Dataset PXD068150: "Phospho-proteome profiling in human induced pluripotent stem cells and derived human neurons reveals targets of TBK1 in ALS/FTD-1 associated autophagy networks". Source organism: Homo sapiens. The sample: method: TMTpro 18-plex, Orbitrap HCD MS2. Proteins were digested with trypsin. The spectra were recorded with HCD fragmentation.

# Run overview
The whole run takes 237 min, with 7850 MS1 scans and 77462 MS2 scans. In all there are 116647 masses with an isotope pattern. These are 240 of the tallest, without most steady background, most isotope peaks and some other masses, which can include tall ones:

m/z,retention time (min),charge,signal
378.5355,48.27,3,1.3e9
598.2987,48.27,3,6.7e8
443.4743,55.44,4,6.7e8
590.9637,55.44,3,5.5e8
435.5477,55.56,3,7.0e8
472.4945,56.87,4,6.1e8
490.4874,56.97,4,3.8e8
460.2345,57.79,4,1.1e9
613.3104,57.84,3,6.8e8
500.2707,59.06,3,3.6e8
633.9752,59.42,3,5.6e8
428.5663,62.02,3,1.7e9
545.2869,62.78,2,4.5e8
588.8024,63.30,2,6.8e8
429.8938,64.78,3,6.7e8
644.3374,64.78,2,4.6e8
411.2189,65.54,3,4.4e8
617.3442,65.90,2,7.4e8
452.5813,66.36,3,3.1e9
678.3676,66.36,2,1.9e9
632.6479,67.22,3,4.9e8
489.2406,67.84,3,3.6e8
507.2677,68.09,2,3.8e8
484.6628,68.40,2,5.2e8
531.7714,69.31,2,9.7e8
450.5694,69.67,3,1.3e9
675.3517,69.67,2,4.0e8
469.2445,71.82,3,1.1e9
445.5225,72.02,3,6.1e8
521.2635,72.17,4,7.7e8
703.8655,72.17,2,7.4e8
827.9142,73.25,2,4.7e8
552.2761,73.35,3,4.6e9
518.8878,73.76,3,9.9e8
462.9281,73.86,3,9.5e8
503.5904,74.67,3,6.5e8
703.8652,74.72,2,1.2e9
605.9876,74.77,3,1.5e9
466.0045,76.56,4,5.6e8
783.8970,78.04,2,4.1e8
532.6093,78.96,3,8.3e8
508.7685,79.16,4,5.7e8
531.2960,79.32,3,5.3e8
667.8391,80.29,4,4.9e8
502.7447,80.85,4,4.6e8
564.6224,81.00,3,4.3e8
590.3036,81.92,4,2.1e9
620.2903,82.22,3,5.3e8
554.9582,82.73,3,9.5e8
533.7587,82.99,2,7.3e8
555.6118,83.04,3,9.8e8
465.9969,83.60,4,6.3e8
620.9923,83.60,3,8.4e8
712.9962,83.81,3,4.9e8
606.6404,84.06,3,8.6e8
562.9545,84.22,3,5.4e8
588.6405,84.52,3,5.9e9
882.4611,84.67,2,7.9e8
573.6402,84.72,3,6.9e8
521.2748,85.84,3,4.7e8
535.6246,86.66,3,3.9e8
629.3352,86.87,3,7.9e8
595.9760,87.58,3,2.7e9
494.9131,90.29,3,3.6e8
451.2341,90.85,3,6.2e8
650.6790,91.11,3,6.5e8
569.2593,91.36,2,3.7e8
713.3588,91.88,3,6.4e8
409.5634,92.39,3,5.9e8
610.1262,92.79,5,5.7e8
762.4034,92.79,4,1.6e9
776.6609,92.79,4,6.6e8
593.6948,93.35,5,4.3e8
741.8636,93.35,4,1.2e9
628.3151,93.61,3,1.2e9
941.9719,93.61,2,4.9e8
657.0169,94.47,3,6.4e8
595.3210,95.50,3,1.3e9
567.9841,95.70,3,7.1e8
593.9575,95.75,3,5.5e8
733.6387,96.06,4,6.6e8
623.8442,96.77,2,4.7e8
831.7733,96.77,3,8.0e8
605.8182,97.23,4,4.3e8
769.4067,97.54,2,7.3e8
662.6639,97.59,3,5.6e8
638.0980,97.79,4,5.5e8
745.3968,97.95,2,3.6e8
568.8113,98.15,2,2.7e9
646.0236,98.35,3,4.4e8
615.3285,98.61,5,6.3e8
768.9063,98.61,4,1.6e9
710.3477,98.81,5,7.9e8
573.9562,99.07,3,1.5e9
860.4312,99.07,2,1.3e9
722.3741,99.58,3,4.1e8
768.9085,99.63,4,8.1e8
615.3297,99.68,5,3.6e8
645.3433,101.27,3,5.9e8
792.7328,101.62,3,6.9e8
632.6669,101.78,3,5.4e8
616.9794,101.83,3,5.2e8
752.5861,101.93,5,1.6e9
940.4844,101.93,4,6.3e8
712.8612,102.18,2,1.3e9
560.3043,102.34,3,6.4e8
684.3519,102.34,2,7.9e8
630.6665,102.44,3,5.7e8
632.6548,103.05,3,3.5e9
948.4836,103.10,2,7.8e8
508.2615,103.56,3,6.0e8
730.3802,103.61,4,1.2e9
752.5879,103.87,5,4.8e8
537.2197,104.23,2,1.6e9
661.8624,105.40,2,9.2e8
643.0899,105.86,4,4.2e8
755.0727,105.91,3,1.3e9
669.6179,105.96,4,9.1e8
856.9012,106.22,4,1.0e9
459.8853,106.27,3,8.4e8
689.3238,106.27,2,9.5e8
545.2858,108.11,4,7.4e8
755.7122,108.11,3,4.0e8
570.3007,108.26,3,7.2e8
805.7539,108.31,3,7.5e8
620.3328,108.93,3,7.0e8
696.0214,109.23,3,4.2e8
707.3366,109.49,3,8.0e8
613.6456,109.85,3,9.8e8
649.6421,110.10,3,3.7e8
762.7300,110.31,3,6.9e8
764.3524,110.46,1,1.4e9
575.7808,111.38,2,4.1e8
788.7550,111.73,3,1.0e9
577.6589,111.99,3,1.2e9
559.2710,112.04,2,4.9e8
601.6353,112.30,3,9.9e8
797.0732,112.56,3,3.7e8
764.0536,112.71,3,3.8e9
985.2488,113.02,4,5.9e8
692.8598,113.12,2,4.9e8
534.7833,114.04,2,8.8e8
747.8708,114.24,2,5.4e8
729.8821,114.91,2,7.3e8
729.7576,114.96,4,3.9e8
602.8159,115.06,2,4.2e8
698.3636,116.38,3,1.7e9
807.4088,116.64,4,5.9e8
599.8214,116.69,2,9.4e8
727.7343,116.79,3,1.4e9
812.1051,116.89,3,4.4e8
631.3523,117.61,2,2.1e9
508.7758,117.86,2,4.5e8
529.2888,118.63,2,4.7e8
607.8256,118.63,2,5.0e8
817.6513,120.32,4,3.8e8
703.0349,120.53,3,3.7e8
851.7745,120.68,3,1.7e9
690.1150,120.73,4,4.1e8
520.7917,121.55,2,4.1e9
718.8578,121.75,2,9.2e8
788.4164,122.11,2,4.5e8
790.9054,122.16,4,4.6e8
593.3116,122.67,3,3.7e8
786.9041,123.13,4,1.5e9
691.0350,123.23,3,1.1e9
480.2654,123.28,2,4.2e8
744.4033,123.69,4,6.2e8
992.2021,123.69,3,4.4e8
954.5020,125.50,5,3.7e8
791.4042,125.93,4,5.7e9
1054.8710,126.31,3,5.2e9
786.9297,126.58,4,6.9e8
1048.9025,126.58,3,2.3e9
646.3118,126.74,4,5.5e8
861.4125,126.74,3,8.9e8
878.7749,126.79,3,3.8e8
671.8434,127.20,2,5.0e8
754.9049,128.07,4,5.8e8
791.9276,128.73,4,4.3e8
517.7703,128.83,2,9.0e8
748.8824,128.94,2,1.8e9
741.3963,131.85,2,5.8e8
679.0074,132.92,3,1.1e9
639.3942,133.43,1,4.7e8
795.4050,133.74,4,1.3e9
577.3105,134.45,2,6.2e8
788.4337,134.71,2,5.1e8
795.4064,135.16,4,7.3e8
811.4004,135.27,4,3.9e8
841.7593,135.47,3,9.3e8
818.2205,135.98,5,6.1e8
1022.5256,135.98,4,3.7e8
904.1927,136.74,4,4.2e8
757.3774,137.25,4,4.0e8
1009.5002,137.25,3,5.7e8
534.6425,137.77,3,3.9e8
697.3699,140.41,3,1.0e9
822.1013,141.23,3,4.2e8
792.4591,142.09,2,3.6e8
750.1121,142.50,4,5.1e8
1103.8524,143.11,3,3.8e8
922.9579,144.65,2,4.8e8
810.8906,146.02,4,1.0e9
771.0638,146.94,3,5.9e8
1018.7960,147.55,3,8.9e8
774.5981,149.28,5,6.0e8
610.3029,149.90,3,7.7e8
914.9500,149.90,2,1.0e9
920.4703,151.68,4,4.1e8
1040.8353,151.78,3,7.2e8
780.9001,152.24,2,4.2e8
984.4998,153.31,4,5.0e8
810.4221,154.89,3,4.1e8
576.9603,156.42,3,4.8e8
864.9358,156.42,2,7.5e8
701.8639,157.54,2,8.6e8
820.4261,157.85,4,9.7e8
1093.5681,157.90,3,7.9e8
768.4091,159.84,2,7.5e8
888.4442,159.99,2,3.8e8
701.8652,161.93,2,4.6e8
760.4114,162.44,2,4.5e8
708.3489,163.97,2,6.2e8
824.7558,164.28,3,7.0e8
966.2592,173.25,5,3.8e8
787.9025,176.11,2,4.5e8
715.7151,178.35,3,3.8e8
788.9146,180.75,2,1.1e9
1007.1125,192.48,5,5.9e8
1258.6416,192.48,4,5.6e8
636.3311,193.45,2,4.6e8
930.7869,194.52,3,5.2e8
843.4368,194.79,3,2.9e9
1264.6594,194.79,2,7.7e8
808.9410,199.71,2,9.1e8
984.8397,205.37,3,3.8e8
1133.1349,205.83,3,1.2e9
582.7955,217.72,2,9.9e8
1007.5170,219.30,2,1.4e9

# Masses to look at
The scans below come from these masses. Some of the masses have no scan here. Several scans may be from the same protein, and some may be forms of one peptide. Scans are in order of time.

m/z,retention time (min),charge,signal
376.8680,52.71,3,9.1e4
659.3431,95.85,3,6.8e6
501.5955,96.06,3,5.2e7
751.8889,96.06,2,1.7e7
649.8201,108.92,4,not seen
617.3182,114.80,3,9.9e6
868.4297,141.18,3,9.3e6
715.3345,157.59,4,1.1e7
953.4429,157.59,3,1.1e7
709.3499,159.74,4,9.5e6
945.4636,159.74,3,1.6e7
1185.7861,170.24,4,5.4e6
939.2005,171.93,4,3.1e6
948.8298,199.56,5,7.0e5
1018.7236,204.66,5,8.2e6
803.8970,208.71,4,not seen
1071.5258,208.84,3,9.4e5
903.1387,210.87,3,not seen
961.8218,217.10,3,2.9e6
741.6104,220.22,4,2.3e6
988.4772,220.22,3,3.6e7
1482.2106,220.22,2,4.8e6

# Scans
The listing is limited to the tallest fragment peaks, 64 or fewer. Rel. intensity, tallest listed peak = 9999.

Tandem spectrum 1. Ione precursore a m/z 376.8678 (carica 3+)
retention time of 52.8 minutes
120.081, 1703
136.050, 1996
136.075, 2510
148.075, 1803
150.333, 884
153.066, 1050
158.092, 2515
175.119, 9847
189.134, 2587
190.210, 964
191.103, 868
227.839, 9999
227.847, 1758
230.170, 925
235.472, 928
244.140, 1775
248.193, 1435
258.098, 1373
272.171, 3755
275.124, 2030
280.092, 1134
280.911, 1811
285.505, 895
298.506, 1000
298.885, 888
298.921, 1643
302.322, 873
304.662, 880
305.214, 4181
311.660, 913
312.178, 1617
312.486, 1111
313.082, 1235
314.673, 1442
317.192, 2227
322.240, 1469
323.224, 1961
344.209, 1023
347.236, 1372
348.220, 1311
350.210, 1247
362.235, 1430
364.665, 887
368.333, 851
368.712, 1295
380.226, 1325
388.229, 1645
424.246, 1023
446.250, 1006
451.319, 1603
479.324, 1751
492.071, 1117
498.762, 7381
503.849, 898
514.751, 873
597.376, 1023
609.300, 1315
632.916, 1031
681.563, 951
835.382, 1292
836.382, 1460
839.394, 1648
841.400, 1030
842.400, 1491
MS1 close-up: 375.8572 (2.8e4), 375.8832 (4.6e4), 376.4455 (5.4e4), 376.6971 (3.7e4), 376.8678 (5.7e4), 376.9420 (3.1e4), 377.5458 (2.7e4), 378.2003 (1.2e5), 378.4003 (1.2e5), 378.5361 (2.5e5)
Interpreted peaks: nothing assigned
Match: none found

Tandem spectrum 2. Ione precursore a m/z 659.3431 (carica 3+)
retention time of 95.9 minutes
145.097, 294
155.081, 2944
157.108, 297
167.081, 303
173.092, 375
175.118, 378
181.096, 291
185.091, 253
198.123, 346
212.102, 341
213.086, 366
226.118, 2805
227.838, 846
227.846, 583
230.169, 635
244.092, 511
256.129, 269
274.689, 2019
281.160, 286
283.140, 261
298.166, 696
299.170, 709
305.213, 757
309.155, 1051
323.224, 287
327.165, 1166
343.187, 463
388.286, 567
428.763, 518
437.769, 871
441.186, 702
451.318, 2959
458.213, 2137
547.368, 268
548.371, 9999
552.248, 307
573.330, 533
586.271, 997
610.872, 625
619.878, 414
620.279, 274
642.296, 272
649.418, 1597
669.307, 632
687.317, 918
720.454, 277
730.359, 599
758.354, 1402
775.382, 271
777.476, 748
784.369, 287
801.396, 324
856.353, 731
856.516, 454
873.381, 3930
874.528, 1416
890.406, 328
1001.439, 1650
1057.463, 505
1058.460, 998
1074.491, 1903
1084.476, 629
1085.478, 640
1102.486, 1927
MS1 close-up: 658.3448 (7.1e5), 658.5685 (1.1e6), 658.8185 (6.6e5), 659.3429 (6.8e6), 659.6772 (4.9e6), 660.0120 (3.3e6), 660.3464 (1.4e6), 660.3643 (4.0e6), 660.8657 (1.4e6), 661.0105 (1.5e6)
Interpreted peaks: y1 451.318, y2 548.371, y2²⁺ 274.689, y3 649.418, y4 720.454, y5 777.476, y6 874.528, y6²⁺ 437.769, b2 343.187, b3 458.213, b4 586.271, b5 687.317, b6 758.354, b7 873.381, b8 1001.439, b9 1102.486, y6-H2O 856.516, y6-H2O²⁺ 428.763, b3-NH3 441.186, b5-H2O 669.307, b7-NH3 856.353, b9-H2O 1084.476, a6 730.359, a9 1074.491, int(TA-CO) 145.097, int(PG) 155.081, int(TA) 173.092, int(PGA) 226.118, int(DQ) 244.092, int(TPG) 256.129, int(QTP-H2O) 309.155, int(QTP) 327.165, intact tag 305.213, b9-H2O 13C 1085.478
Match: RWDQTADQTPGATPK(tmtpro)
Chance of being right: 99%
From: Splicing factor 3B subunit 1 (SF3B1, O75533)

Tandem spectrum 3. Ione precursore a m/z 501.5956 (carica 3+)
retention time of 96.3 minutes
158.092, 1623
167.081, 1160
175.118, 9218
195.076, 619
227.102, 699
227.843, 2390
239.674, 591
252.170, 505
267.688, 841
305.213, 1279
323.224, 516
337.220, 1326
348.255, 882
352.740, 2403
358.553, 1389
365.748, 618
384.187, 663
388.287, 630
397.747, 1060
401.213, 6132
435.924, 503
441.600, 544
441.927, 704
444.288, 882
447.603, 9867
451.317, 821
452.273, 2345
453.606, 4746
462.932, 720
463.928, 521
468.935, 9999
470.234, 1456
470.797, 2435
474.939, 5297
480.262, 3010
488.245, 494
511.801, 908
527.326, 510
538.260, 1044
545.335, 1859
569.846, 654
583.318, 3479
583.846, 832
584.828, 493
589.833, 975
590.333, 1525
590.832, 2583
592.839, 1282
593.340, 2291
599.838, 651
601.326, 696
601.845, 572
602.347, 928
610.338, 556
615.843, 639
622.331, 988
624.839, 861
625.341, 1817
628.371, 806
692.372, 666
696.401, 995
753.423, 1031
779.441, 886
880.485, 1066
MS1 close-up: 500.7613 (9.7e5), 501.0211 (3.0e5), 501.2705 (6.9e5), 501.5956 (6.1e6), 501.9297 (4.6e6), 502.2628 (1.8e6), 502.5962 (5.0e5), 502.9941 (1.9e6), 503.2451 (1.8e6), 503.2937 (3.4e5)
Interpreted peaks: y1 175.118, y3 401.213, y1-NH3 158.092, y3-NH3 384.187, y4-H3PO4 470.234, y5-H3PO4 583.318, y6-H3PO4 696.401, b2-NH3 545.335, b3-NH3 692.372, b8-H3PO4²⁺ 615.843, parent-H3PO4³⁺ 468.935, parent-CH4SO³⁺ 480.262, intact tag 305.213
Match: (tmtpro)-RTM(ox)IIS(ph)PER
Chance of being right: 99%
From: Splicing factor 3B subunit 1 (SF3B1, O75533)

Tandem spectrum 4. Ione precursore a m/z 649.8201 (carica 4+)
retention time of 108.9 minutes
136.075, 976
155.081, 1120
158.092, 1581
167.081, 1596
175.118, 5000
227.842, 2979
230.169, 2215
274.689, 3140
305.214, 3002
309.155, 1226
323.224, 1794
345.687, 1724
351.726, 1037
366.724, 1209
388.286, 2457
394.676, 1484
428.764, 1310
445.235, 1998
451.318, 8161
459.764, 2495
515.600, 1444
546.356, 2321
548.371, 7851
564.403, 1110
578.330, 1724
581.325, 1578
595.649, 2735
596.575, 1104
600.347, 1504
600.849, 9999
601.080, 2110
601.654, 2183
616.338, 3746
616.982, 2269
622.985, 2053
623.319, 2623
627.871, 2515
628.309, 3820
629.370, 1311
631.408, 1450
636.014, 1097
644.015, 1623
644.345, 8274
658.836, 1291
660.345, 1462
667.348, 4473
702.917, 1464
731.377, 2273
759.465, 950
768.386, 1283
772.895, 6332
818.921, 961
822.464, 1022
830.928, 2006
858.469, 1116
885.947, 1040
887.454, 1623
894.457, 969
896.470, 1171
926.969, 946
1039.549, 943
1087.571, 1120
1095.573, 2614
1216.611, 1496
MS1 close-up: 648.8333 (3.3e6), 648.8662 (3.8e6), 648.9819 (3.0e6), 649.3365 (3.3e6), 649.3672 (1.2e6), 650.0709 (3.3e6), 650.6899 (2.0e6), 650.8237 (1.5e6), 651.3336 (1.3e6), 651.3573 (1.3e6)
Compared with scan 2, the neutral mass is about 620.24 Da heavier. The peaks in common include that scan's y1, y2 and y2²⁺.
Interpreted peaks: y1 451.318, y2 548.371, y2²⁺ 274.689, b4²⁺ 459.764, b8²⁺ 667.348, b8³⁺ 445.235, b9²⁺ 731.377, y3-H3PO4 631.408, y4-H3PO4²⁺ 351.726, y5-H3PO4 759.465, y6-H3PO4²⁺ 428.764, b8-NH3²⁺ 658.836, b10-H3PO4²⁺ 772.895, intact tag 305.214
Match: (tmtpro)-RRWDQTADQT(ph)PGAT(ph)PK(tmtpro)
Chance of being right: 99%
From: Splicing factor 3B subunit 1 (SF3B1, O75533)
Probably mixed in: (tmtpro)-RRDELSEEINNLR (3+, m/z 650.02): y1 175.118, y5 629.370, y7 887.454, y9 1087.571, y10 1216.611

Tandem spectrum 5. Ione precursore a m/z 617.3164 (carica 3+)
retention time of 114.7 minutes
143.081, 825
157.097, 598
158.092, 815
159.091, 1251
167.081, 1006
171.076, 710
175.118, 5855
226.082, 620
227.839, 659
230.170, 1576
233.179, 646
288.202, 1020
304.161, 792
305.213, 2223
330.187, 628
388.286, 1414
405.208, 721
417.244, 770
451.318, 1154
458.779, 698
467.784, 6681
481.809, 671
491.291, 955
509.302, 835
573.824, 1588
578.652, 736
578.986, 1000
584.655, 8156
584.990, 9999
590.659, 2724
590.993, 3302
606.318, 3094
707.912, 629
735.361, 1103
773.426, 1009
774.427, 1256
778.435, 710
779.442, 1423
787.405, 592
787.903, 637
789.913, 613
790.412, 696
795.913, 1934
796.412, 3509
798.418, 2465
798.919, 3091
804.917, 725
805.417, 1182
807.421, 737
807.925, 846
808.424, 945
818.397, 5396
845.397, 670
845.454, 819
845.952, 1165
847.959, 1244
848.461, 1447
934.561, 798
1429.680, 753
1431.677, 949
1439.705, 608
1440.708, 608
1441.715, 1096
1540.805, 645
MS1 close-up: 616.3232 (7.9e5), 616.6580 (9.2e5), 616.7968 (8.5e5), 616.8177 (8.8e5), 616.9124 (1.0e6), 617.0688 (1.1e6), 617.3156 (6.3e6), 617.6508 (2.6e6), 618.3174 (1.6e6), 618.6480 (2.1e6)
Interpreted peaks: y1 175.118, y2 304.161, y3 405.208, y5 934.561, y5²⁺ 467.784, b1 491.291, b2 606.318, b3 735.361, y1-NH3 158.092, y5-H2O²⁺ 458.779, y6-H3PO4²⁺ 509.302, y7-H3PO4²⁺ 573.824, b4-H3PO4 818.397, parent-H3PO4³⁺ 584.655, imm(W) 159.091, intact tag 305.213, parent-H3PO4³⁺ 13C 584.990
Match: (tmtpro)-WDET(ph)PK(tmtpro)TER
Chance of being right: 99%
From: Splicing factor 3B subunit 1 (SF3B1, O75533)

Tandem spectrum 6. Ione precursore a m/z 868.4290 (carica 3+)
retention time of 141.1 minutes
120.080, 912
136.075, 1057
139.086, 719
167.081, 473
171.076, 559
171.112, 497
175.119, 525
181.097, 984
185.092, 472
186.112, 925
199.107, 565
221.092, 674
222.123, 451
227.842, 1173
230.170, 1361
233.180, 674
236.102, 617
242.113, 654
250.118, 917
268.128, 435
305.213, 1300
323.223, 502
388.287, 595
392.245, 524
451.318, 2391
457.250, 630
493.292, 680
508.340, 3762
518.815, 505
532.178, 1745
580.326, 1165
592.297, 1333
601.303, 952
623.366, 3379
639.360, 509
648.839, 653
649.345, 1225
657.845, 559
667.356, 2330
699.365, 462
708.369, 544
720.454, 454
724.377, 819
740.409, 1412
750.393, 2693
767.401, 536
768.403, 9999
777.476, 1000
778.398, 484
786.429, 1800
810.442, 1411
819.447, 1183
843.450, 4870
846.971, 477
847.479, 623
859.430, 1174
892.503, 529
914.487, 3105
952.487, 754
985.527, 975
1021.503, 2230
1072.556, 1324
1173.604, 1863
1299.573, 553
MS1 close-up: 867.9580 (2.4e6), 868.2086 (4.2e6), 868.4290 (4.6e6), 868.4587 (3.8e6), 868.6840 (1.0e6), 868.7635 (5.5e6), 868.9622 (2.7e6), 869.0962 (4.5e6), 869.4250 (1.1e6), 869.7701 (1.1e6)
Interpreted peaks: y1 451.318, y2 508.340, y3 623.366, y4 786.429, y5 843.450, y6 914.487, y7 985.527, y8 1072.556, y9 1173.604, b1 392.245, b2 493.292, b3 580.326, b4 667.356, b5 768.403, b7 952.487, b4-H2O 649.345, b5-H2O 750.393, b8-H3PO4 1021.503, b10-H2O 1299.573, a4 639.360, a5 740.409, int(PS-H2O) 167.081, int(TP-CO) 171.112, int(TP-H2O) 181.097, int(PS) 185.092, int(TP) 199.107, int(GY) 221.092, imm(Y) 136.075, intact tag 305.213
Match: (tmtpro)-STSSTPSS(ph)PTITSAAGYDGK(tmtpro)
Chance of being right: 95%
From: Transcription intermediary factor 1-alpha (TRIM24, O15164)

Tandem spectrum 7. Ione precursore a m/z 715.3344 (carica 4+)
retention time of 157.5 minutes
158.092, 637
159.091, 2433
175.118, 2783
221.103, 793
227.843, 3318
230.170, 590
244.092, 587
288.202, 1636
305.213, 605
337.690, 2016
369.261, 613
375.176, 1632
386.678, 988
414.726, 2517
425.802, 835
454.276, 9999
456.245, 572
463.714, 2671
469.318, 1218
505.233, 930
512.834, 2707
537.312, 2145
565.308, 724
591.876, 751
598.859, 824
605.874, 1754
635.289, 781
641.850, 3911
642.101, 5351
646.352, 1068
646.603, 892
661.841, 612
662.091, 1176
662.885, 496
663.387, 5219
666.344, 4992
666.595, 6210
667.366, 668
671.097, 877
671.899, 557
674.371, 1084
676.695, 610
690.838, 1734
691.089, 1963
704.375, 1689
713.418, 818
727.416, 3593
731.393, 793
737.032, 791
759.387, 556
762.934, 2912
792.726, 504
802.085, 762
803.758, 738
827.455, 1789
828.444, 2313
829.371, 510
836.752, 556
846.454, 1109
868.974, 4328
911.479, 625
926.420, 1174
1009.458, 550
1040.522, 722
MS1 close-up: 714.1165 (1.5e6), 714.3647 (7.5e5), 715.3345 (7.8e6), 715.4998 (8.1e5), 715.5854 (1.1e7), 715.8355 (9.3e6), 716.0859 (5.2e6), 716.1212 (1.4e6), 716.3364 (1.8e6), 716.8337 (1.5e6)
Interpreted peaks: y1 175.118, y2 288.202, b1²⁺ 369.261, b2²⁺ 425.802, b3²⁺ 469.318, b4²⁺ 512.834, b5²⁺ 605.874, b6²⁺ 663.387, b7²⁺ 727.416, b8²⁺ 762.934, b9²⁺ 827.455, y1-NH3 158.092, y4-H3PO4 454.276, y5-H3PO4 635.289, y6-H3PO4²⁺ 386.678, y7-H3PO4 829.371, y8-H3PO4 926.420, y8-H3PO4²⁺ 463.714, b10-H3PO4²⁺ 868.974, parent-H3PO4⁴⁺ 690.838, int(DQ) 244.092, imm(W) 159.091, intact tag 305.213, parent-H3PO4⁴⁺ 13C 691.089
Match: (tmtpro)-K(tmtpro)LSSWDQAET(ph)PGHT(ph)PS(ph)LR
Chance of being right: 99%
From: Splicing factor 3B subunit 1 (SF3B1, O75533)

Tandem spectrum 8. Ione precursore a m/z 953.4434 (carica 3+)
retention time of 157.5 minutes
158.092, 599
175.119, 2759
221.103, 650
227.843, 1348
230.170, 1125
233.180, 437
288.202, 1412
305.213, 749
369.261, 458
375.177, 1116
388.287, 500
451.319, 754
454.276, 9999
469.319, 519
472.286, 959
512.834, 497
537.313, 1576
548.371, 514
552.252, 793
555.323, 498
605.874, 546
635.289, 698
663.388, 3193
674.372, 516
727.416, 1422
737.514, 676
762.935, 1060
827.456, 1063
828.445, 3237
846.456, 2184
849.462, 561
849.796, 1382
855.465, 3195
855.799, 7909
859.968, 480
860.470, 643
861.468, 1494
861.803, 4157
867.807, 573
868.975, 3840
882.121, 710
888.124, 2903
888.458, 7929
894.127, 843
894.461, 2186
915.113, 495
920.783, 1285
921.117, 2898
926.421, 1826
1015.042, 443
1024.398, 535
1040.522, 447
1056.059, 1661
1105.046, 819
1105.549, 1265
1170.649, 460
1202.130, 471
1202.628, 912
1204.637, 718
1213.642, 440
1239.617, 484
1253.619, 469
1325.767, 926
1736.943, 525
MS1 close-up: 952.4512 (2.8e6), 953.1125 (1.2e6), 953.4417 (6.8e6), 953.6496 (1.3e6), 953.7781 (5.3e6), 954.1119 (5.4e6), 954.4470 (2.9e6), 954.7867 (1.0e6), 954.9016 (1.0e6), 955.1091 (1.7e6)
Same neutral mass as scan 7, in a different charge state and at about the same time. The peaks in common include scan 7's b4²⁺, b5²⁺, b6²⁺, b7²⁺, b8²⁺, b9²⁺, y1 and y2.
Interpreted peaks: y1 175.119, y2 288.202, y4 552.252, y8 1024.398, b1 737.514, b1²⁺ 369.261, b3²⁺ 469.319, b4²⁺ 512.834, b5²⁺ 605.874, b6 1325.767, b6²⁺ 663.388, b7²⁺ 727.416, b8²⁺ 762.935, b9²⁺ 827.456, y1-NH3 158.092, y4-H3PO4 454.276, y5-H3PO4 635.289, y8-H3PO4 926.421, b10-H3PO4 1736.943, b10-H3PO4²⁺ 868.975, b14-H3PO4²⁺ 1105.046, parent-H3PO4³⁺ 920.783, intact tag 305.213, parent-H3PO4³⁺ 13C 921.117, b14-H3PO4²⁺ 13C 1105.549
Match: (tmtpro)-K(tmtpro)LSSWDQAET(ph)PGHT(ph)PS(ph)LR
Chance of being right: 99%
From: Splicing factor 3B subunit 1 (SF3B1, O75533)

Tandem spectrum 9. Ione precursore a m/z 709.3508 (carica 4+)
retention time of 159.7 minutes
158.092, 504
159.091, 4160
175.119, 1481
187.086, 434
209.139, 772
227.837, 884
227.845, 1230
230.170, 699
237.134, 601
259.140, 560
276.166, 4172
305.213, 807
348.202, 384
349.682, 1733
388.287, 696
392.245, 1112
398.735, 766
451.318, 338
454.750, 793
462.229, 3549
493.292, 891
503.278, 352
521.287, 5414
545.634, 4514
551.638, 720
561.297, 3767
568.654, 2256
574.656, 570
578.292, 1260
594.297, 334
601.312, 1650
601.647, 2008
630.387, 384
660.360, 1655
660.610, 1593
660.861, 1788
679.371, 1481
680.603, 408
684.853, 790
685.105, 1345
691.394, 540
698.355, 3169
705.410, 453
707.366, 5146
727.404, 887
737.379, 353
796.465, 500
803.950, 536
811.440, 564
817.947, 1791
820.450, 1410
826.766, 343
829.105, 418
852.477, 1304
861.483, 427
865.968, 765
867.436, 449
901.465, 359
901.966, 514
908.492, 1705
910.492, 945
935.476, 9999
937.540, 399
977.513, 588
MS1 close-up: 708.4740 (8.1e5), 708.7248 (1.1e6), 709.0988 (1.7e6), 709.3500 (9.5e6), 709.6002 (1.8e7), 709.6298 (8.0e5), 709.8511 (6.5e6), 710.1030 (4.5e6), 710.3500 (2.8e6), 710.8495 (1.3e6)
Interpreted peaks: y1 175.119, y2 276.166, y4 462.229, y5 561.297, y6 698.355, y6²⁺ 349.682, y7 811.440, y8 908.492, y8²⁺ 454.750, b1 392.245, b2 521.287, b3 707.366, b4 820.450, b5 935.476, y1-NH3 158.092, y2-NH3 259.140, y9-H3PO4 977.513, y10-H3PO4²⁺ 705.410, y13-H3PO4²⁺ 901.465, a2 493.292, a3 679.371, parent-H3PO4⁴⁺ 684.853, int(HV-CO) 209.139, int(HV) 237.134, int(PLH) 348.202, imm(W) 159.091, intact tag 305.213, parent-H3PO4⁴⁺ 13C 685.105, y13-H3PO4²⁺ 13C 901.966
Match: (tmtpro)-SEWLDPS(ph)QK(tmtpro)S(ph)PLHVGETR
Chance of being right: 99%
From: Transcription intermediary factor 1-alpha (TRIM24, O15164)

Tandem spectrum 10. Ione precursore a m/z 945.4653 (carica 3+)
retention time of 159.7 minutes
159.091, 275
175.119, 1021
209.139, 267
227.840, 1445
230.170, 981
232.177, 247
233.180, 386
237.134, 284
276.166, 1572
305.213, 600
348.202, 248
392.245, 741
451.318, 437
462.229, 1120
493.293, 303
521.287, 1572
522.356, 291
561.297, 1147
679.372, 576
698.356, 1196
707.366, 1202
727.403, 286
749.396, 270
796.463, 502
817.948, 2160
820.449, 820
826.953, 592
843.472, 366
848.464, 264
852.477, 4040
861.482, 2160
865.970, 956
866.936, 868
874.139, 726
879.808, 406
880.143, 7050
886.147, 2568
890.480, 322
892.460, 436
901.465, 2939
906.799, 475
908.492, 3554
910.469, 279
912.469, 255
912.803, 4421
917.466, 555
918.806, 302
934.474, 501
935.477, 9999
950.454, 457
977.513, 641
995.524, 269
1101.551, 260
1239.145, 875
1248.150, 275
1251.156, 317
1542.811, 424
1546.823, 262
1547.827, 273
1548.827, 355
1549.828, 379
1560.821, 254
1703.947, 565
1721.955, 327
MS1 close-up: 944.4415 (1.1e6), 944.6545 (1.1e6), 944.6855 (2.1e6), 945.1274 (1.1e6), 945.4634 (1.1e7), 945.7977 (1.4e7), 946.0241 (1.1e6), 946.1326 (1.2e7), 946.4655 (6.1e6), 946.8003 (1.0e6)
The same neutral mass as scan 9, in a different charge state and at about the same time. Recurring here: scan 9's b4, b5, y1, y2, y4, y5, y6 and y8.
Interpreted peaks: y1 175.119, y2 276.166, y4 462.229, y5 561.297, y6 698.356, y8 908.492, y13²⁺ 950.454, b1 392.245, b2 521.287, b3 707.366, b4 820.449, b5 935.477, y8-H2O 890.480, y9-H3PO4 977.513, y13-H3PO4²⁺ 901.465, b5-H2O 917.466, b7-H3PO4 1101.551, a2 493.293, a3 679.372, parent-H3PO4³⁺ 912.803, int(HV-CO) 209.139, int(HV) 237.134, int(PLH) 348.202, imm(W) 159.091, intact tag 305.213
Match: (tmtpro)-SEWLDPS(ph)QK(tmtpro)S(ph)PLHVGETR
Chance of being right: 99%
From: Transcription intermediary factor 1-alpha (TRIM24, O15164)

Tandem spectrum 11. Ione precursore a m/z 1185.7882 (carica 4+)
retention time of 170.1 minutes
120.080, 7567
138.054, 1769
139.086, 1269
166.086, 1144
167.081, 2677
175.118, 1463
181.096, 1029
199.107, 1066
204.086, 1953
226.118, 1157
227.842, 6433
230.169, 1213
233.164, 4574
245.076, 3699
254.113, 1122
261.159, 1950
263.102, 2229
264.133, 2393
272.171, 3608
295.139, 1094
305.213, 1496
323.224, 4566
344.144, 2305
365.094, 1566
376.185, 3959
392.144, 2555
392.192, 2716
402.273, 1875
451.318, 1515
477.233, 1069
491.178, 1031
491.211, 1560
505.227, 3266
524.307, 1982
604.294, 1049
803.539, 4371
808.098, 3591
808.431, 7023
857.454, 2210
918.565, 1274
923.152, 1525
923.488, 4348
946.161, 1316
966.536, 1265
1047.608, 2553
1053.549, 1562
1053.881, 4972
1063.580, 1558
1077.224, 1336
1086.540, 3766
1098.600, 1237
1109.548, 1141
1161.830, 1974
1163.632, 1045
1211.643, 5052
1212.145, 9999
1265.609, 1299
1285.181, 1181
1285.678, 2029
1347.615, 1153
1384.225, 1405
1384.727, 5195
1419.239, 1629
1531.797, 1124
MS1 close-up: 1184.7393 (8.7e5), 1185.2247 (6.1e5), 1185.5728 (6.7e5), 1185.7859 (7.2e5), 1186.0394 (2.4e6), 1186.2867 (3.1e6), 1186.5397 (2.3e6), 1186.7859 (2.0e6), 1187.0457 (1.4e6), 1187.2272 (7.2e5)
Interpreted peaks: y1 175.118, y2 272.171, y4 803.539, y4²⁺ 402.273, y5 918.565, y6 1047.608, y6²⁺ 524.307, imm(F) 120.080, intact tag 305.213
Match: (tmtpro)-IFDEVM(ox)GC(cam)FSDS(ph)PPQS(ph)PTFPEAGHTSLYDEDK(tmtpro)VPR
Chance of being right: 15%
Also possible: (tmtpro)-IFDEVM(ox)GC(cam)FS(ph)DS(ph)PPQSPTFPEAGHTSLYDEDK(tmtpro)VPR [5%]; (tmtpro)-IFDEVM(ox)GC(cam)FSDS(ph)PPQSPTFPEAGHTS(ph)LYDEDK(tmtpro)VPR [5%]
Same sequence; the site is what is uncertain.
From: Acetyl-CoA carboxylase 1 (ACACA, Q13085), if the peptide is right

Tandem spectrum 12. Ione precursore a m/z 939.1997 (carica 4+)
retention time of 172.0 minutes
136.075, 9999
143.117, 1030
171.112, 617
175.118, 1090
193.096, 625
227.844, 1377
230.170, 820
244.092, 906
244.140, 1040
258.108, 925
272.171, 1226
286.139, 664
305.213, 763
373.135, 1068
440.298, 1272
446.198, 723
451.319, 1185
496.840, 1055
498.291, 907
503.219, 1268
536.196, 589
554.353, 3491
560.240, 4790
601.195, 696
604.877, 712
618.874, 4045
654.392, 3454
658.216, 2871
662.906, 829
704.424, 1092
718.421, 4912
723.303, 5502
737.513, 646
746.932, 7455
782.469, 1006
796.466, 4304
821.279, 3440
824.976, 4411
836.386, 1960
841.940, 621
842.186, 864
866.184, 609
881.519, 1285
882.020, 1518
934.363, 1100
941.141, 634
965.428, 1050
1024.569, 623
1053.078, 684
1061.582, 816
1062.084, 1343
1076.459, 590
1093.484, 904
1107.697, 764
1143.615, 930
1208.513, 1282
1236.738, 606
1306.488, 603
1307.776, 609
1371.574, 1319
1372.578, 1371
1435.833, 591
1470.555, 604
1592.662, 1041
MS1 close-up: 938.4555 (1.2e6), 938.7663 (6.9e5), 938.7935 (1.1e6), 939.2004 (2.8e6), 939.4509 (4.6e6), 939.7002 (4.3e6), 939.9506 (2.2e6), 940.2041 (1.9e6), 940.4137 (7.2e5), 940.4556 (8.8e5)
Interpreted peaks: y1 175.118, y5 601.195, y6 658.216, y7 821.279, y8 934.363, y11 1306.488, b1 737.513, b3²⁺ 440.298, b4²⁺ 496.840, b5 1107.697, b5²⁺ 554.353, b6 1236.738, b6²⁺ 618.874, b7 1307.776, b7²⁺ 654.392, b8 1435.833, b8²⁺ 718.421, b9²⁺ 746.932, b10²⁺ 796.466, b11²⁺ 824.976, b12²⁺ 881.519, b16²⁺ 1061.582, y2-H3PO4 244.140, y4-H3PO4 446.198, y5-H3PO4 503.219, y6-H3PO4 560.240, y7-H3PO4 723.303, y8-H3PO4 836.386, y9-H3PO4 965.428, y10-H3PO4 1093.484, y11-H3PO4 1208.513, y12-H3PO4 1371.574, int(GL-CO) 143.117, int(GL) 171.112, int(DQ) 244.092, int(QE) 258.108, int(GLD) 286.139, int(DQE) 373.135, int(YDQE) 536.196, imm(Y) 136.075, intact tag 305.213, b12²⁺ 13C 882.020, b16²⁺ 13C 1062.084, y12-H3PO4 13C 1372.578
Match: (tmtpro)-K(tmtpro)AALDEAQGVGLDSTGYYDQEIYGGSDS(ph)R
Chance of being right: 75%
Also possible: (tmtpro)-K(tmtpro)AALDEAQGVGLDSTGYYDQEIYGGS(ph)DSR [25%]
Same sequence; the site is what is uncertain.
From: Splicing factor 3B subunit 1 (SF3B1, O75533)

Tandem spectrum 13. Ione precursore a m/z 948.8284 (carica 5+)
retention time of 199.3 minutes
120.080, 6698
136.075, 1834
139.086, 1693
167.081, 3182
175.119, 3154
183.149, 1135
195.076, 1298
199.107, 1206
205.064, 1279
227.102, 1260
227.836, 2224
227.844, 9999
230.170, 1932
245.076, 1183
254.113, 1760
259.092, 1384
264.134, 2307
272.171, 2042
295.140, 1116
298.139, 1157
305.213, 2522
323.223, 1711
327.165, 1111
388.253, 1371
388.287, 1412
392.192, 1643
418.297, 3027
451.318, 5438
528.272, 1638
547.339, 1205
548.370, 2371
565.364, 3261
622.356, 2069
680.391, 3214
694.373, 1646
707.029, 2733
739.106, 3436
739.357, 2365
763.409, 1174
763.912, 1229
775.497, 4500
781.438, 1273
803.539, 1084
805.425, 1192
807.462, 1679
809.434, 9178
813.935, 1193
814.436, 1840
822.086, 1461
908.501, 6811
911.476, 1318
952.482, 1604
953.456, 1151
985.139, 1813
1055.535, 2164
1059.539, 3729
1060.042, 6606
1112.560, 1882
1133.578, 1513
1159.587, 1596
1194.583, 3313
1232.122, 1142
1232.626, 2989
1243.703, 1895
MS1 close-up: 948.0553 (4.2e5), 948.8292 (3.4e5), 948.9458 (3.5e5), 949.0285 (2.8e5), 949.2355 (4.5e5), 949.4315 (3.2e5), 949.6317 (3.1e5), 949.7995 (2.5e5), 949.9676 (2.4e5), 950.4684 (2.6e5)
Interpreted peaks: y1 175.119, y2 272.171, y4 803.539, y10²⁺ 763.409, y11²⁺ 813.935, y16²⁺ 1059.539, y19²⁺ 1232.122, b1 418.297, b2 565.364, b3 680.391, b4 809.434, b5 908.501, b6 1055.535, b7 1112.560, y11-NH3²⁺ 805.425, a4 781.438, int(PEA) 298.139, imm(F) 120.080, imm(Y) 136.075, intact tag 305.213, y10²⁺ 13C 763.912, y11²⁺ 13C 814.436, y16²⁺ 13C 1060.042, y19²⁺ 13C 1232.626
Match: (tmtpro)-IFDEVM(ox)GC(cam)FSDS(ph)PPQS(ph)PTFPEAGHTSLYDEDK(tmtpro)VPR
Chance of being right: 55%
Also possible: (tmtpro)-IFDEVM(ox)GC(cam)FS(ph)DS(ph)PPQSPTFPEAGHTSLYDEDK(tmtpro)VPR [20%]; (tmtpro)-IFDEVM(ox)GC(cam)FS(ph)DSPPQS(ph)PTFPEAGHTSLYDEDK(tmtpro)VPR [15%]
Same sequence; the site is what is uncertain.
From: Acetyl-CoA carboxylase 1 (ACACA, Q13085)

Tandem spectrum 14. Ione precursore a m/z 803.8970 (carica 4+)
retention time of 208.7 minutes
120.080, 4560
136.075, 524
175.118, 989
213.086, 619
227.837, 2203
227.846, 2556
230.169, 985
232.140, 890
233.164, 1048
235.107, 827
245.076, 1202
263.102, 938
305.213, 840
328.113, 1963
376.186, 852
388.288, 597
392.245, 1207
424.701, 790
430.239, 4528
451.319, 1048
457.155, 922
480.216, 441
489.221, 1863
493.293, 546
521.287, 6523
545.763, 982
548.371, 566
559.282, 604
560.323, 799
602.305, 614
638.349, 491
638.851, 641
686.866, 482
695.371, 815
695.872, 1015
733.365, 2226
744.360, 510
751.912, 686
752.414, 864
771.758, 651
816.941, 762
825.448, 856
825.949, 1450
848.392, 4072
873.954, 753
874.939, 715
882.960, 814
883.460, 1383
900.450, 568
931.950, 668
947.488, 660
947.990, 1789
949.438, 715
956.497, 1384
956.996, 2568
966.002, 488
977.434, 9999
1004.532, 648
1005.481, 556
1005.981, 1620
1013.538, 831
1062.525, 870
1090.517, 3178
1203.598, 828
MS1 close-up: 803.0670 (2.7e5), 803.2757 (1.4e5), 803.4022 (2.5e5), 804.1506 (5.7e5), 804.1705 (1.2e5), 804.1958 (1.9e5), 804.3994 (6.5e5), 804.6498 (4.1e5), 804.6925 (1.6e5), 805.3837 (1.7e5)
Interpreted peaks: y1 175.118, y2 232.140, y4 430.239, y5 559.282, y7²⁺ 560.323, y10²⁺ 744.360, y13²⁺ 931.950, y14²⁺ 1005.481, b1 392.245, b2 521.287, b4 733.365, b5 848.392, b6 977.434, b7 1090.517, b8 1203.598, y9-H3PO4²⁺ 638.349, y10-H3PO4²⁺ 695.371, y11-H3PO4²⁺ 751.912, y12-H3PO4²⁺ 825.448, y13-H3PO4²⁺ 882.960, y14-H3PO4²⁺ 956.497, a2 493.293, a6 949.438, a7 1062.525, int(PD) 213.086, int(FD-CO) 235.107, int(DE) 245.076, int(FD) 263.102, int(PDD) 328.113, int(LFD) 376.186, int(EPDD) 457.155, imm(F) 120.080, intact tag 305.213, y9-H3PO4²⁺ 13C 638.851, y10-H3PO4²⁺ 13C 695.872, y11-H3PO4²⁺ 13C 752.414, y12-H3PO4²⁺ 13C 825.949, y13-H3PO4²⁺ 13C 883.460, y14-H3PO4²⁺ 13C 956.996
Match: (tmtpro)-SEPDDELLFDFLNSS(ph)QK(tmtpro)EPTGR
Chance of being right: 55%
Also possible: (tmtpro)-SEPDDELLFDFLNS(ph)SQK(tmtpro)EPTGR [45%]
Same sequence; the site is what is uncertain.
From: Golgin subfamily A member 5 (GOLGA5, Q8TBA6)

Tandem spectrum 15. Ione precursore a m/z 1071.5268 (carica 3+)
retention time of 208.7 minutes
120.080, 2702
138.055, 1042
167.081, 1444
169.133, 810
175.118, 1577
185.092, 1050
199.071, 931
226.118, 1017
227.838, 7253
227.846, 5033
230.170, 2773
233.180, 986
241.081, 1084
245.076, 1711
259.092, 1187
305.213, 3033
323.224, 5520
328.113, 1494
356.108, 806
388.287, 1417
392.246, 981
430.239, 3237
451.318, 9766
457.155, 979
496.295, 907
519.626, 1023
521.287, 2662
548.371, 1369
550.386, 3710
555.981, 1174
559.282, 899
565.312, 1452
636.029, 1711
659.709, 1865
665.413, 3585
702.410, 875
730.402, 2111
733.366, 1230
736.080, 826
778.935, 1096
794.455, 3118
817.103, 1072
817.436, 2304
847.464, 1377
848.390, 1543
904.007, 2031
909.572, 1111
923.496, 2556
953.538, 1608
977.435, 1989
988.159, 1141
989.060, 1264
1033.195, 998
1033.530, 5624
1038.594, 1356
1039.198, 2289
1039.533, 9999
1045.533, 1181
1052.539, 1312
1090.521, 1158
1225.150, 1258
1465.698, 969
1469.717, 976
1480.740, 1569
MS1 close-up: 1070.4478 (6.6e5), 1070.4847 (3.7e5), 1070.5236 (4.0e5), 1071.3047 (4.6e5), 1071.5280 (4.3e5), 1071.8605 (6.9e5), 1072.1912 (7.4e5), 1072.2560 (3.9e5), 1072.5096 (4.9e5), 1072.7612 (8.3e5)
Interpreted peaks: y1 175.118, y4 430.239, y5 559.282, y6²⁺ 496.295, b1 392.246, b2 521.287, b4 733.366, b5 848.390, b6 977.435, b7 1090.521, b10 1465.698, imm(F) 120.080, intact tag 305.213
Match: (tmtpro)-SEPDDELLFDFLNSS(ph)QK(tmtpro)EPTGR
Chance of being right: 60%
Also possible: (tmtpro)-SEPDDELLFDFLNS(ph)SQK(tmtpro)EPTGR [40%]
Same sequence; the site is what is uncertain.
From: Golgin subfamily A member 5 (GOLGA5, Q8TBA6)

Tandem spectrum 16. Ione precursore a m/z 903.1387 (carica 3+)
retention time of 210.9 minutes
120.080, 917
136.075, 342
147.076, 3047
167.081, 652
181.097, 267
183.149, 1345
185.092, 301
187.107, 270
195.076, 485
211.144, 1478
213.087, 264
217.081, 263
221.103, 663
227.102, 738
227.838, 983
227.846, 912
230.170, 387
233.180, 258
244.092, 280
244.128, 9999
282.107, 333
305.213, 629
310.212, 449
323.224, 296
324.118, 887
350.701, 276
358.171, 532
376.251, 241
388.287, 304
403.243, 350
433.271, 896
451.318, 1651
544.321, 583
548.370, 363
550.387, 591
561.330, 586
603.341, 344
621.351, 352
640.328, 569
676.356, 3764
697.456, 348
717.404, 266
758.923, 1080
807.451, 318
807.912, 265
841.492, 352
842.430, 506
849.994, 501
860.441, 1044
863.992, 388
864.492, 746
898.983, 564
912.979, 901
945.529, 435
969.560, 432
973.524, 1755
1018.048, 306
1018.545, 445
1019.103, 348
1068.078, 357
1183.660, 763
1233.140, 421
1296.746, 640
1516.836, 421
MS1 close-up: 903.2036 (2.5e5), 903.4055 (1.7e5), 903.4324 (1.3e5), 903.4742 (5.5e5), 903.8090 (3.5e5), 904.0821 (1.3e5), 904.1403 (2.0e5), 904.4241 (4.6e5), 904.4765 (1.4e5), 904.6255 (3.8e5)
Interpreted peaks: y1 147.076, y2 244.128, y3 358.171, b1 433.271, b2 561.330, b3 676.356, b5 860.441, b6 973.524, b8 1183.660, b9 1296.746, b10²⁺ 717.404, b11²⁺ 807.912, b13²⁺ 912.979, b15²⁺ 1018.048, y2-NH3 227.102, b5-H2O 842.430, b11-H3PO4 1516.836, b11-H3PO4²⁺ 758.923, b12-H3PO4²⁺ 807.451, b13-H3PO4²⁺ 863.992, a6 945.529, int(PS-H2O) 167.081, int(LP-CO) 183.149, int(PS) 185.092, int(VS) 187.107, int(LP) 211.144, int(DP) 213.087, int(SE) 217.081, int(QD) 244.092, int(PLV) 310.212, int(PLVSEN) 640.328, intact tag 305.213, b13-H3PO4²⁺ 13C 864.492, b15²⁺ 13C 1018.545
Match: (tmtpro)-QQDPSLPLLHT(ph)PIPLVSENPQ
Chance of being right: 99%
From: Homeobox protein TGIF2 (TGIF2, Q9GZN2)

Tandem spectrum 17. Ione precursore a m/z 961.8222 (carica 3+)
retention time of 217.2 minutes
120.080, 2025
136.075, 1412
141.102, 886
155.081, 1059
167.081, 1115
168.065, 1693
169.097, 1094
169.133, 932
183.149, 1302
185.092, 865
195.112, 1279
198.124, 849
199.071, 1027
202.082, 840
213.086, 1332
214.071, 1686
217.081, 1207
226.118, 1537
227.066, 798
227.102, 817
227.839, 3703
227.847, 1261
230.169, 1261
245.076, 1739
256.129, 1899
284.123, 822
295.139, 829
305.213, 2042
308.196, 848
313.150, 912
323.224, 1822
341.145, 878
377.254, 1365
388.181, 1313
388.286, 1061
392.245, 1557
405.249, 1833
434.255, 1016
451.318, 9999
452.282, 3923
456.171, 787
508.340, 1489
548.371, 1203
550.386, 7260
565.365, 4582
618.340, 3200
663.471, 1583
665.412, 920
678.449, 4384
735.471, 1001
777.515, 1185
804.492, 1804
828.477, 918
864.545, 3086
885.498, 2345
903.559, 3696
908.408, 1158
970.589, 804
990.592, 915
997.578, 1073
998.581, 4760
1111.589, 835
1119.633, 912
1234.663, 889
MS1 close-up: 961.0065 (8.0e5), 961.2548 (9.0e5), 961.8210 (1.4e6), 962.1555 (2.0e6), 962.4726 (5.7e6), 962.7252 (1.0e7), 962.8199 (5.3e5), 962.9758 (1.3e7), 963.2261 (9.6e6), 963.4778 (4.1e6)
Interpreted peaks: y1 451.318, y2 550.386, y3 663.471, y4 777.515, y5 864.545, b1 452.282, b2 565.365, b3 678.449, b4 735.471, b5-H3PO4 804.492, b6-H3PO4 903.559, b7-H3PO4 990.592, b8-H3PO4 1119.633, b9-H3PO4 1234.663, int(SE-H2O) 199.071, int(NS) 202.082, int(SE) 217.081, int(ED-H2O) 227.066, int(ED) 245.076, imm(F) 120.080, intact tag 305.213
Match: (tmtpro)-FIIGS(ph)VSEDNSEDEISNLVK(tmtpro)
Chance of being right: 95%
Also possible: (tmtpro)-FIIGSVS(ph)EDNSEDEISNLVK(tmtpro) [5%]
Same sequence; the site is what is uncertain.
From: Acetyl-CoA carboxylase 1 (ACACA, Q13085)

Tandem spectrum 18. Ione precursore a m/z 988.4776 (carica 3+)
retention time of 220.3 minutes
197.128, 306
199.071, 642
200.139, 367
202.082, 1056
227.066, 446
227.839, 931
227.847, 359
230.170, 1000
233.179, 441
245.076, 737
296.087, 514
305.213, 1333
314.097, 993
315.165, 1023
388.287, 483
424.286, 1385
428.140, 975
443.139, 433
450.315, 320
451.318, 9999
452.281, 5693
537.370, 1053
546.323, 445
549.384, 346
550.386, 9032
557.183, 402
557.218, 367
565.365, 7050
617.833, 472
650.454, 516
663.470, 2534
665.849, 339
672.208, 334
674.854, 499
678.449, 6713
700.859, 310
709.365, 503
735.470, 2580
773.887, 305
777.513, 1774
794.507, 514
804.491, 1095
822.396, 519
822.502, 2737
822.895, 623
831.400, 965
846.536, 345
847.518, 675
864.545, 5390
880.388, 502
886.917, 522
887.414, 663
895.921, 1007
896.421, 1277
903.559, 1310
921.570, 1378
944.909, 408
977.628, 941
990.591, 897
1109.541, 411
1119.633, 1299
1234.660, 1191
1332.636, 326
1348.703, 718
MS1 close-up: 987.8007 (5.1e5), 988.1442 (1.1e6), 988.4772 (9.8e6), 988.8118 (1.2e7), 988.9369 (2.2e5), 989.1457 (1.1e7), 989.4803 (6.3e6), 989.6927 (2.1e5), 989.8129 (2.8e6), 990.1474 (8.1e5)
Relative to scan 17, this peptide measures about 79.97 Da heavier. Shared peaks include that scan's b2, b3, b4, y1, y2, y3, y4 and y5.
Interpreted peaks: y1 451.318, y2 550.386, y3 663.470, y4 777.513, y5 864.545, y6 977.628, b1 452.281, b2 565.365, b3 678.449, b4 735.470, b5 822.502, b6 921.570, b9 1332.636, y5-H2O 846.536, y5-NH3 847.518, b5-H2O 804.491, b6-H2O 903.559, b7-H3PO4 990.591, b8-H3PO4 1119.633, b9-H3PO4 1234.660, b10-H3PO4 1348.703, a1 424.286, a2 537.370, a3 650.454, a5 794.507, int(SN) 202.082, int(ED-H2O) 227.066, int(ED) 245.076, int(ISN) 315.165, intact tag 305.213
Match: (tmtpro)-FIIGSVS(ph)EDNS(ph)EDEISNLVK(tmtpro)
Chance of being right: 99%
From: Acetyl-CoA carboxylase 1 (ACACA, Q13085)

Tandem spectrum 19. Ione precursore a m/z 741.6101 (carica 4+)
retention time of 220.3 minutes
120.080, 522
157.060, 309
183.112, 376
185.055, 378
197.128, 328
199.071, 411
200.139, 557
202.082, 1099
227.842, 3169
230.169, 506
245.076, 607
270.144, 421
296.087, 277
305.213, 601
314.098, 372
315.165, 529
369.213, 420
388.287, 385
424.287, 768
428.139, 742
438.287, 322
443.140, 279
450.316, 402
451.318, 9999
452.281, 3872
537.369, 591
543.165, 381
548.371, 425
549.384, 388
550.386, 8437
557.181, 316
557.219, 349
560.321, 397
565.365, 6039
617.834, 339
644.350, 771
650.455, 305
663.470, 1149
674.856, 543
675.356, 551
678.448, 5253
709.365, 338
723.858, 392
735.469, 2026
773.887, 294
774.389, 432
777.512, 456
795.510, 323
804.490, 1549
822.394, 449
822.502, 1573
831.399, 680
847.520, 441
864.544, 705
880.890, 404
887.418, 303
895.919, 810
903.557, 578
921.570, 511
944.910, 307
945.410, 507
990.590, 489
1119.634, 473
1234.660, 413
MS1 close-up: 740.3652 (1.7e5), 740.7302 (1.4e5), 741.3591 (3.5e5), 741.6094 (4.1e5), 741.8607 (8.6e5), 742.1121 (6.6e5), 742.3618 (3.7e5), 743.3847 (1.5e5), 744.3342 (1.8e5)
The same neutral mass as scan 18, at another charge and at about the same time. The peaks in common include that scan's b4, b5, b6, y1, y2, y3, y4 and y5.
Interpreted peaks: y1 451.318, y2 550.386, y3 663.470, y4 777.512, y5 864.544, b1 452.281, b2 565.365, b3 678.448, b4 735.469, b5 822.502, b6 921.570, y5-NH3 847.520, b5-H2O 804.490, b6-H2O 903.557, b7-H3PO4 990.590, b8-H3PO4 1119.634, b9-H3PO4 1234.660, a1 424.287, a2 537.369, a3 650.455, int(SN) 202.082, int(ED) 245.076, int(ISN) 315.165, imm(F) 120.080, intact tag 305.213
Match: (tmtpro)-FIIGSVS(ph)EDNS(ph)EDEISNLVK(tmtpro)
Chance of being right: 98%
From: Acetyl-CoA carboxylase 1 (ACACA, Q13085)

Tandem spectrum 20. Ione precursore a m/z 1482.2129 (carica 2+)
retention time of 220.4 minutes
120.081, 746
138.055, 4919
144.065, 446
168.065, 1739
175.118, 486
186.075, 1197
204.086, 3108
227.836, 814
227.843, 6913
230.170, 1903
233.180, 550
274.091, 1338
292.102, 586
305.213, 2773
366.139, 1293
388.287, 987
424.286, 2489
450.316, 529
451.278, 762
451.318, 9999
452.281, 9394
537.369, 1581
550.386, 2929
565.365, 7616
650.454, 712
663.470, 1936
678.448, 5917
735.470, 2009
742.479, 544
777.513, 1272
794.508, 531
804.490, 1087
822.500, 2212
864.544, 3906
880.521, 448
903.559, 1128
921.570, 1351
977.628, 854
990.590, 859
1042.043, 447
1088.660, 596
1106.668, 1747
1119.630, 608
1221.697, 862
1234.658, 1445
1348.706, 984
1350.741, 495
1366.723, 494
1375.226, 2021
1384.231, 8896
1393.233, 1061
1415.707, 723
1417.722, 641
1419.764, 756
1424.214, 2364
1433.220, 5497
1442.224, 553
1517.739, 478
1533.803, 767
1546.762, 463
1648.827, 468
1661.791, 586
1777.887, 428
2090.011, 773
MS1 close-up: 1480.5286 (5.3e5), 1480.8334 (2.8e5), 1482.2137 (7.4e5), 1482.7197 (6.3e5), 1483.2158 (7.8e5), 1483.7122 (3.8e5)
Same neutral mass as scan 19, at another charge and at about the same time. Recurring here: that scan's b4, b5, b6, y1, y2, y3, y4 and y5.
Interpreted peaks: y1 451.318, y2 550.386, y3 663.470, y4 777.513, y5 864.544, y6 977.628, y7 1106.668, y8 1221.697, y9 1350.741, y10 1517.739, b1 452.281, b2 565.365, b3 678.448, b4 735.470, b5 822.500, b6 921.570, y7-H2O 1088.660, y10-H3PO4 1419.764, y11-H3PO4 1533.803, y12-H3PO4 1648.827, b5-H2O 804.490, b6-H2O 903.559, b7-H3PO4 990.590, b8-H3PO4 1119.630, b9-H3PO4 1234.658, b10-H3PO4 1348.706, a1 424.286, a2 537.369, a3 650.454, a5 794.508, parent-H3PO4²⁺ 1433.220, imm(F) 120.081, intact tag 305.213
Match: (tmtpro)-FIIGSVS(ph)EDNS(ph)EDEISNLVK(tmtpro)
Chance of being right: 99%
From: Acetyl-CoA carboxylase 1 (ACACA, Q13085)

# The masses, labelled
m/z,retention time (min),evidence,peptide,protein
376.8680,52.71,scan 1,unassigned,-
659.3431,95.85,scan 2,RWDQTADQTPGATPK(tmtpro),SF3B1
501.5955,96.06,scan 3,(tmtpro)-RTM(ox)IIS(ph)PER,SF3B1
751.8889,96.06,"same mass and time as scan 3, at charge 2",(tmtpro)-RTM(ox)IIS(ph)PER,SF3B1
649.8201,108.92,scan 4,(tmtpro)-RRWDQTADQT(ph)PGAT(ph)PK(tmtpro),SF3B1
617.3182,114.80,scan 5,(tmtpro)-WDET(ph)PK(tmtpro)TER,SF3B1
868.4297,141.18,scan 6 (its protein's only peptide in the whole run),(tmtpro)-STSSTPSS(ph)PTITSAAGYDGK(tmtpro),TRIM24 (rests on one peptide)
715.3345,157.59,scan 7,(tmtpro)-K(tmtpro)LSSWDQAET(ph)PGHT(ph)PS(ph)LR,SF3B1
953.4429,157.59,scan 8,(tmtpro)-K(tmtpro)LSSWDQAET(ph)PGHT(ph)PS(ph)LR,SF3B1
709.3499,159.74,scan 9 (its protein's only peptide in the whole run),(tmtpro)-SEWLDPS(ph)QK(tmtpro)S(ph)PLHVGETR,TRIM24 (rests on one peptide)
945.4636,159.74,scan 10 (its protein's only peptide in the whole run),(tmtpro)-SEWLDPS(ph)QK(tmtpro)S(ph)PLHVGETR,TRIM24 (rests on one peptide)
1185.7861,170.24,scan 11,(tmtpro)-IFDEVM(ox)GC(cam)FSDS(ph)PPQS(ph)PTFPEAGHTSLYDEDK(tmtpro)VPR (only a guess),"ACACA, if the peptide is right"
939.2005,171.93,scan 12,(tmtpro)-K(tmtpro)AALDEAQGVGLDSTGYYDQEIYGGSDS(ph)R (site uncertain),SF3B1
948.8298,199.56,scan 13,(tmtpro)-IFDEVM(ox)GC(cam)FSDS(ph)PPQS(ph)PTFPEAGHTSLYDEDK(tmtpro)VPR (site uncertain),ACACA
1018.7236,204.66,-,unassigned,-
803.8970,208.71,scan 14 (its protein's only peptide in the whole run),(tmtpro)-SEPDDELLFDFLNSS(ph)QK(tmtpro)EPTGR (site uncertain),GOLGA5 (rests on one peptide)
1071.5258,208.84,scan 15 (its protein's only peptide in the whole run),(tmtpro)-SEPDDELLFDFLNSS(ph)QK(tmtpro)EPTGR (site uncertain),GOLGA5 (rests on one peptide)
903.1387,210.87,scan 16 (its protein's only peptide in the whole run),(tmtpro)-QQDPSLPLLHT(ph)PIPLVSENPQ,TGIF2 (rests on one peptide)
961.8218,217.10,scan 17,(tmtpro)-FIIGS(ph)VSEDNSEDEISNLVK(tmtpro) (site uncertain),ACACA
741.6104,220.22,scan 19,(tmtpro)-FIIGSVS(ph)EDNS(ph)EDEISNLVK(tmtpro),ACACA
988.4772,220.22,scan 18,(tmtpro)-FIIGSVS(ph)EDNS(ph)EDEISNLVK(tmtpro),ACACA
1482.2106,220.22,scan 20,(tmtpro)-FIIGSVS(ph)EDNS(ph)EDEISNLVK(tmtpro),ACACA

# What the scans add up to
- Scans 2, 3, 4, 5, 7, 8 and 12: 6 peptides of Splicing factor 3B subunit 1 (SF3B1, O75533). These scans cover residues 22-50, 124-132, 198-231 and 293-301 of its 1304 residues.
- Scans 6, 9 and 10: 2 peptides of Transcription intermediary factor 1-alpha (TRIM24, O15164). These scans cover residues 583-602 and 802-819 of its 1050 residues.
- Scans 13, 17, 18, 19 and 20: 2 peptides of Acetyl-CoA carboxylase 1 (ACACA, Q13085). These scans cover residues 19-38 and 1248-1282 of its 2346 residues. Scan 11 may belong here too.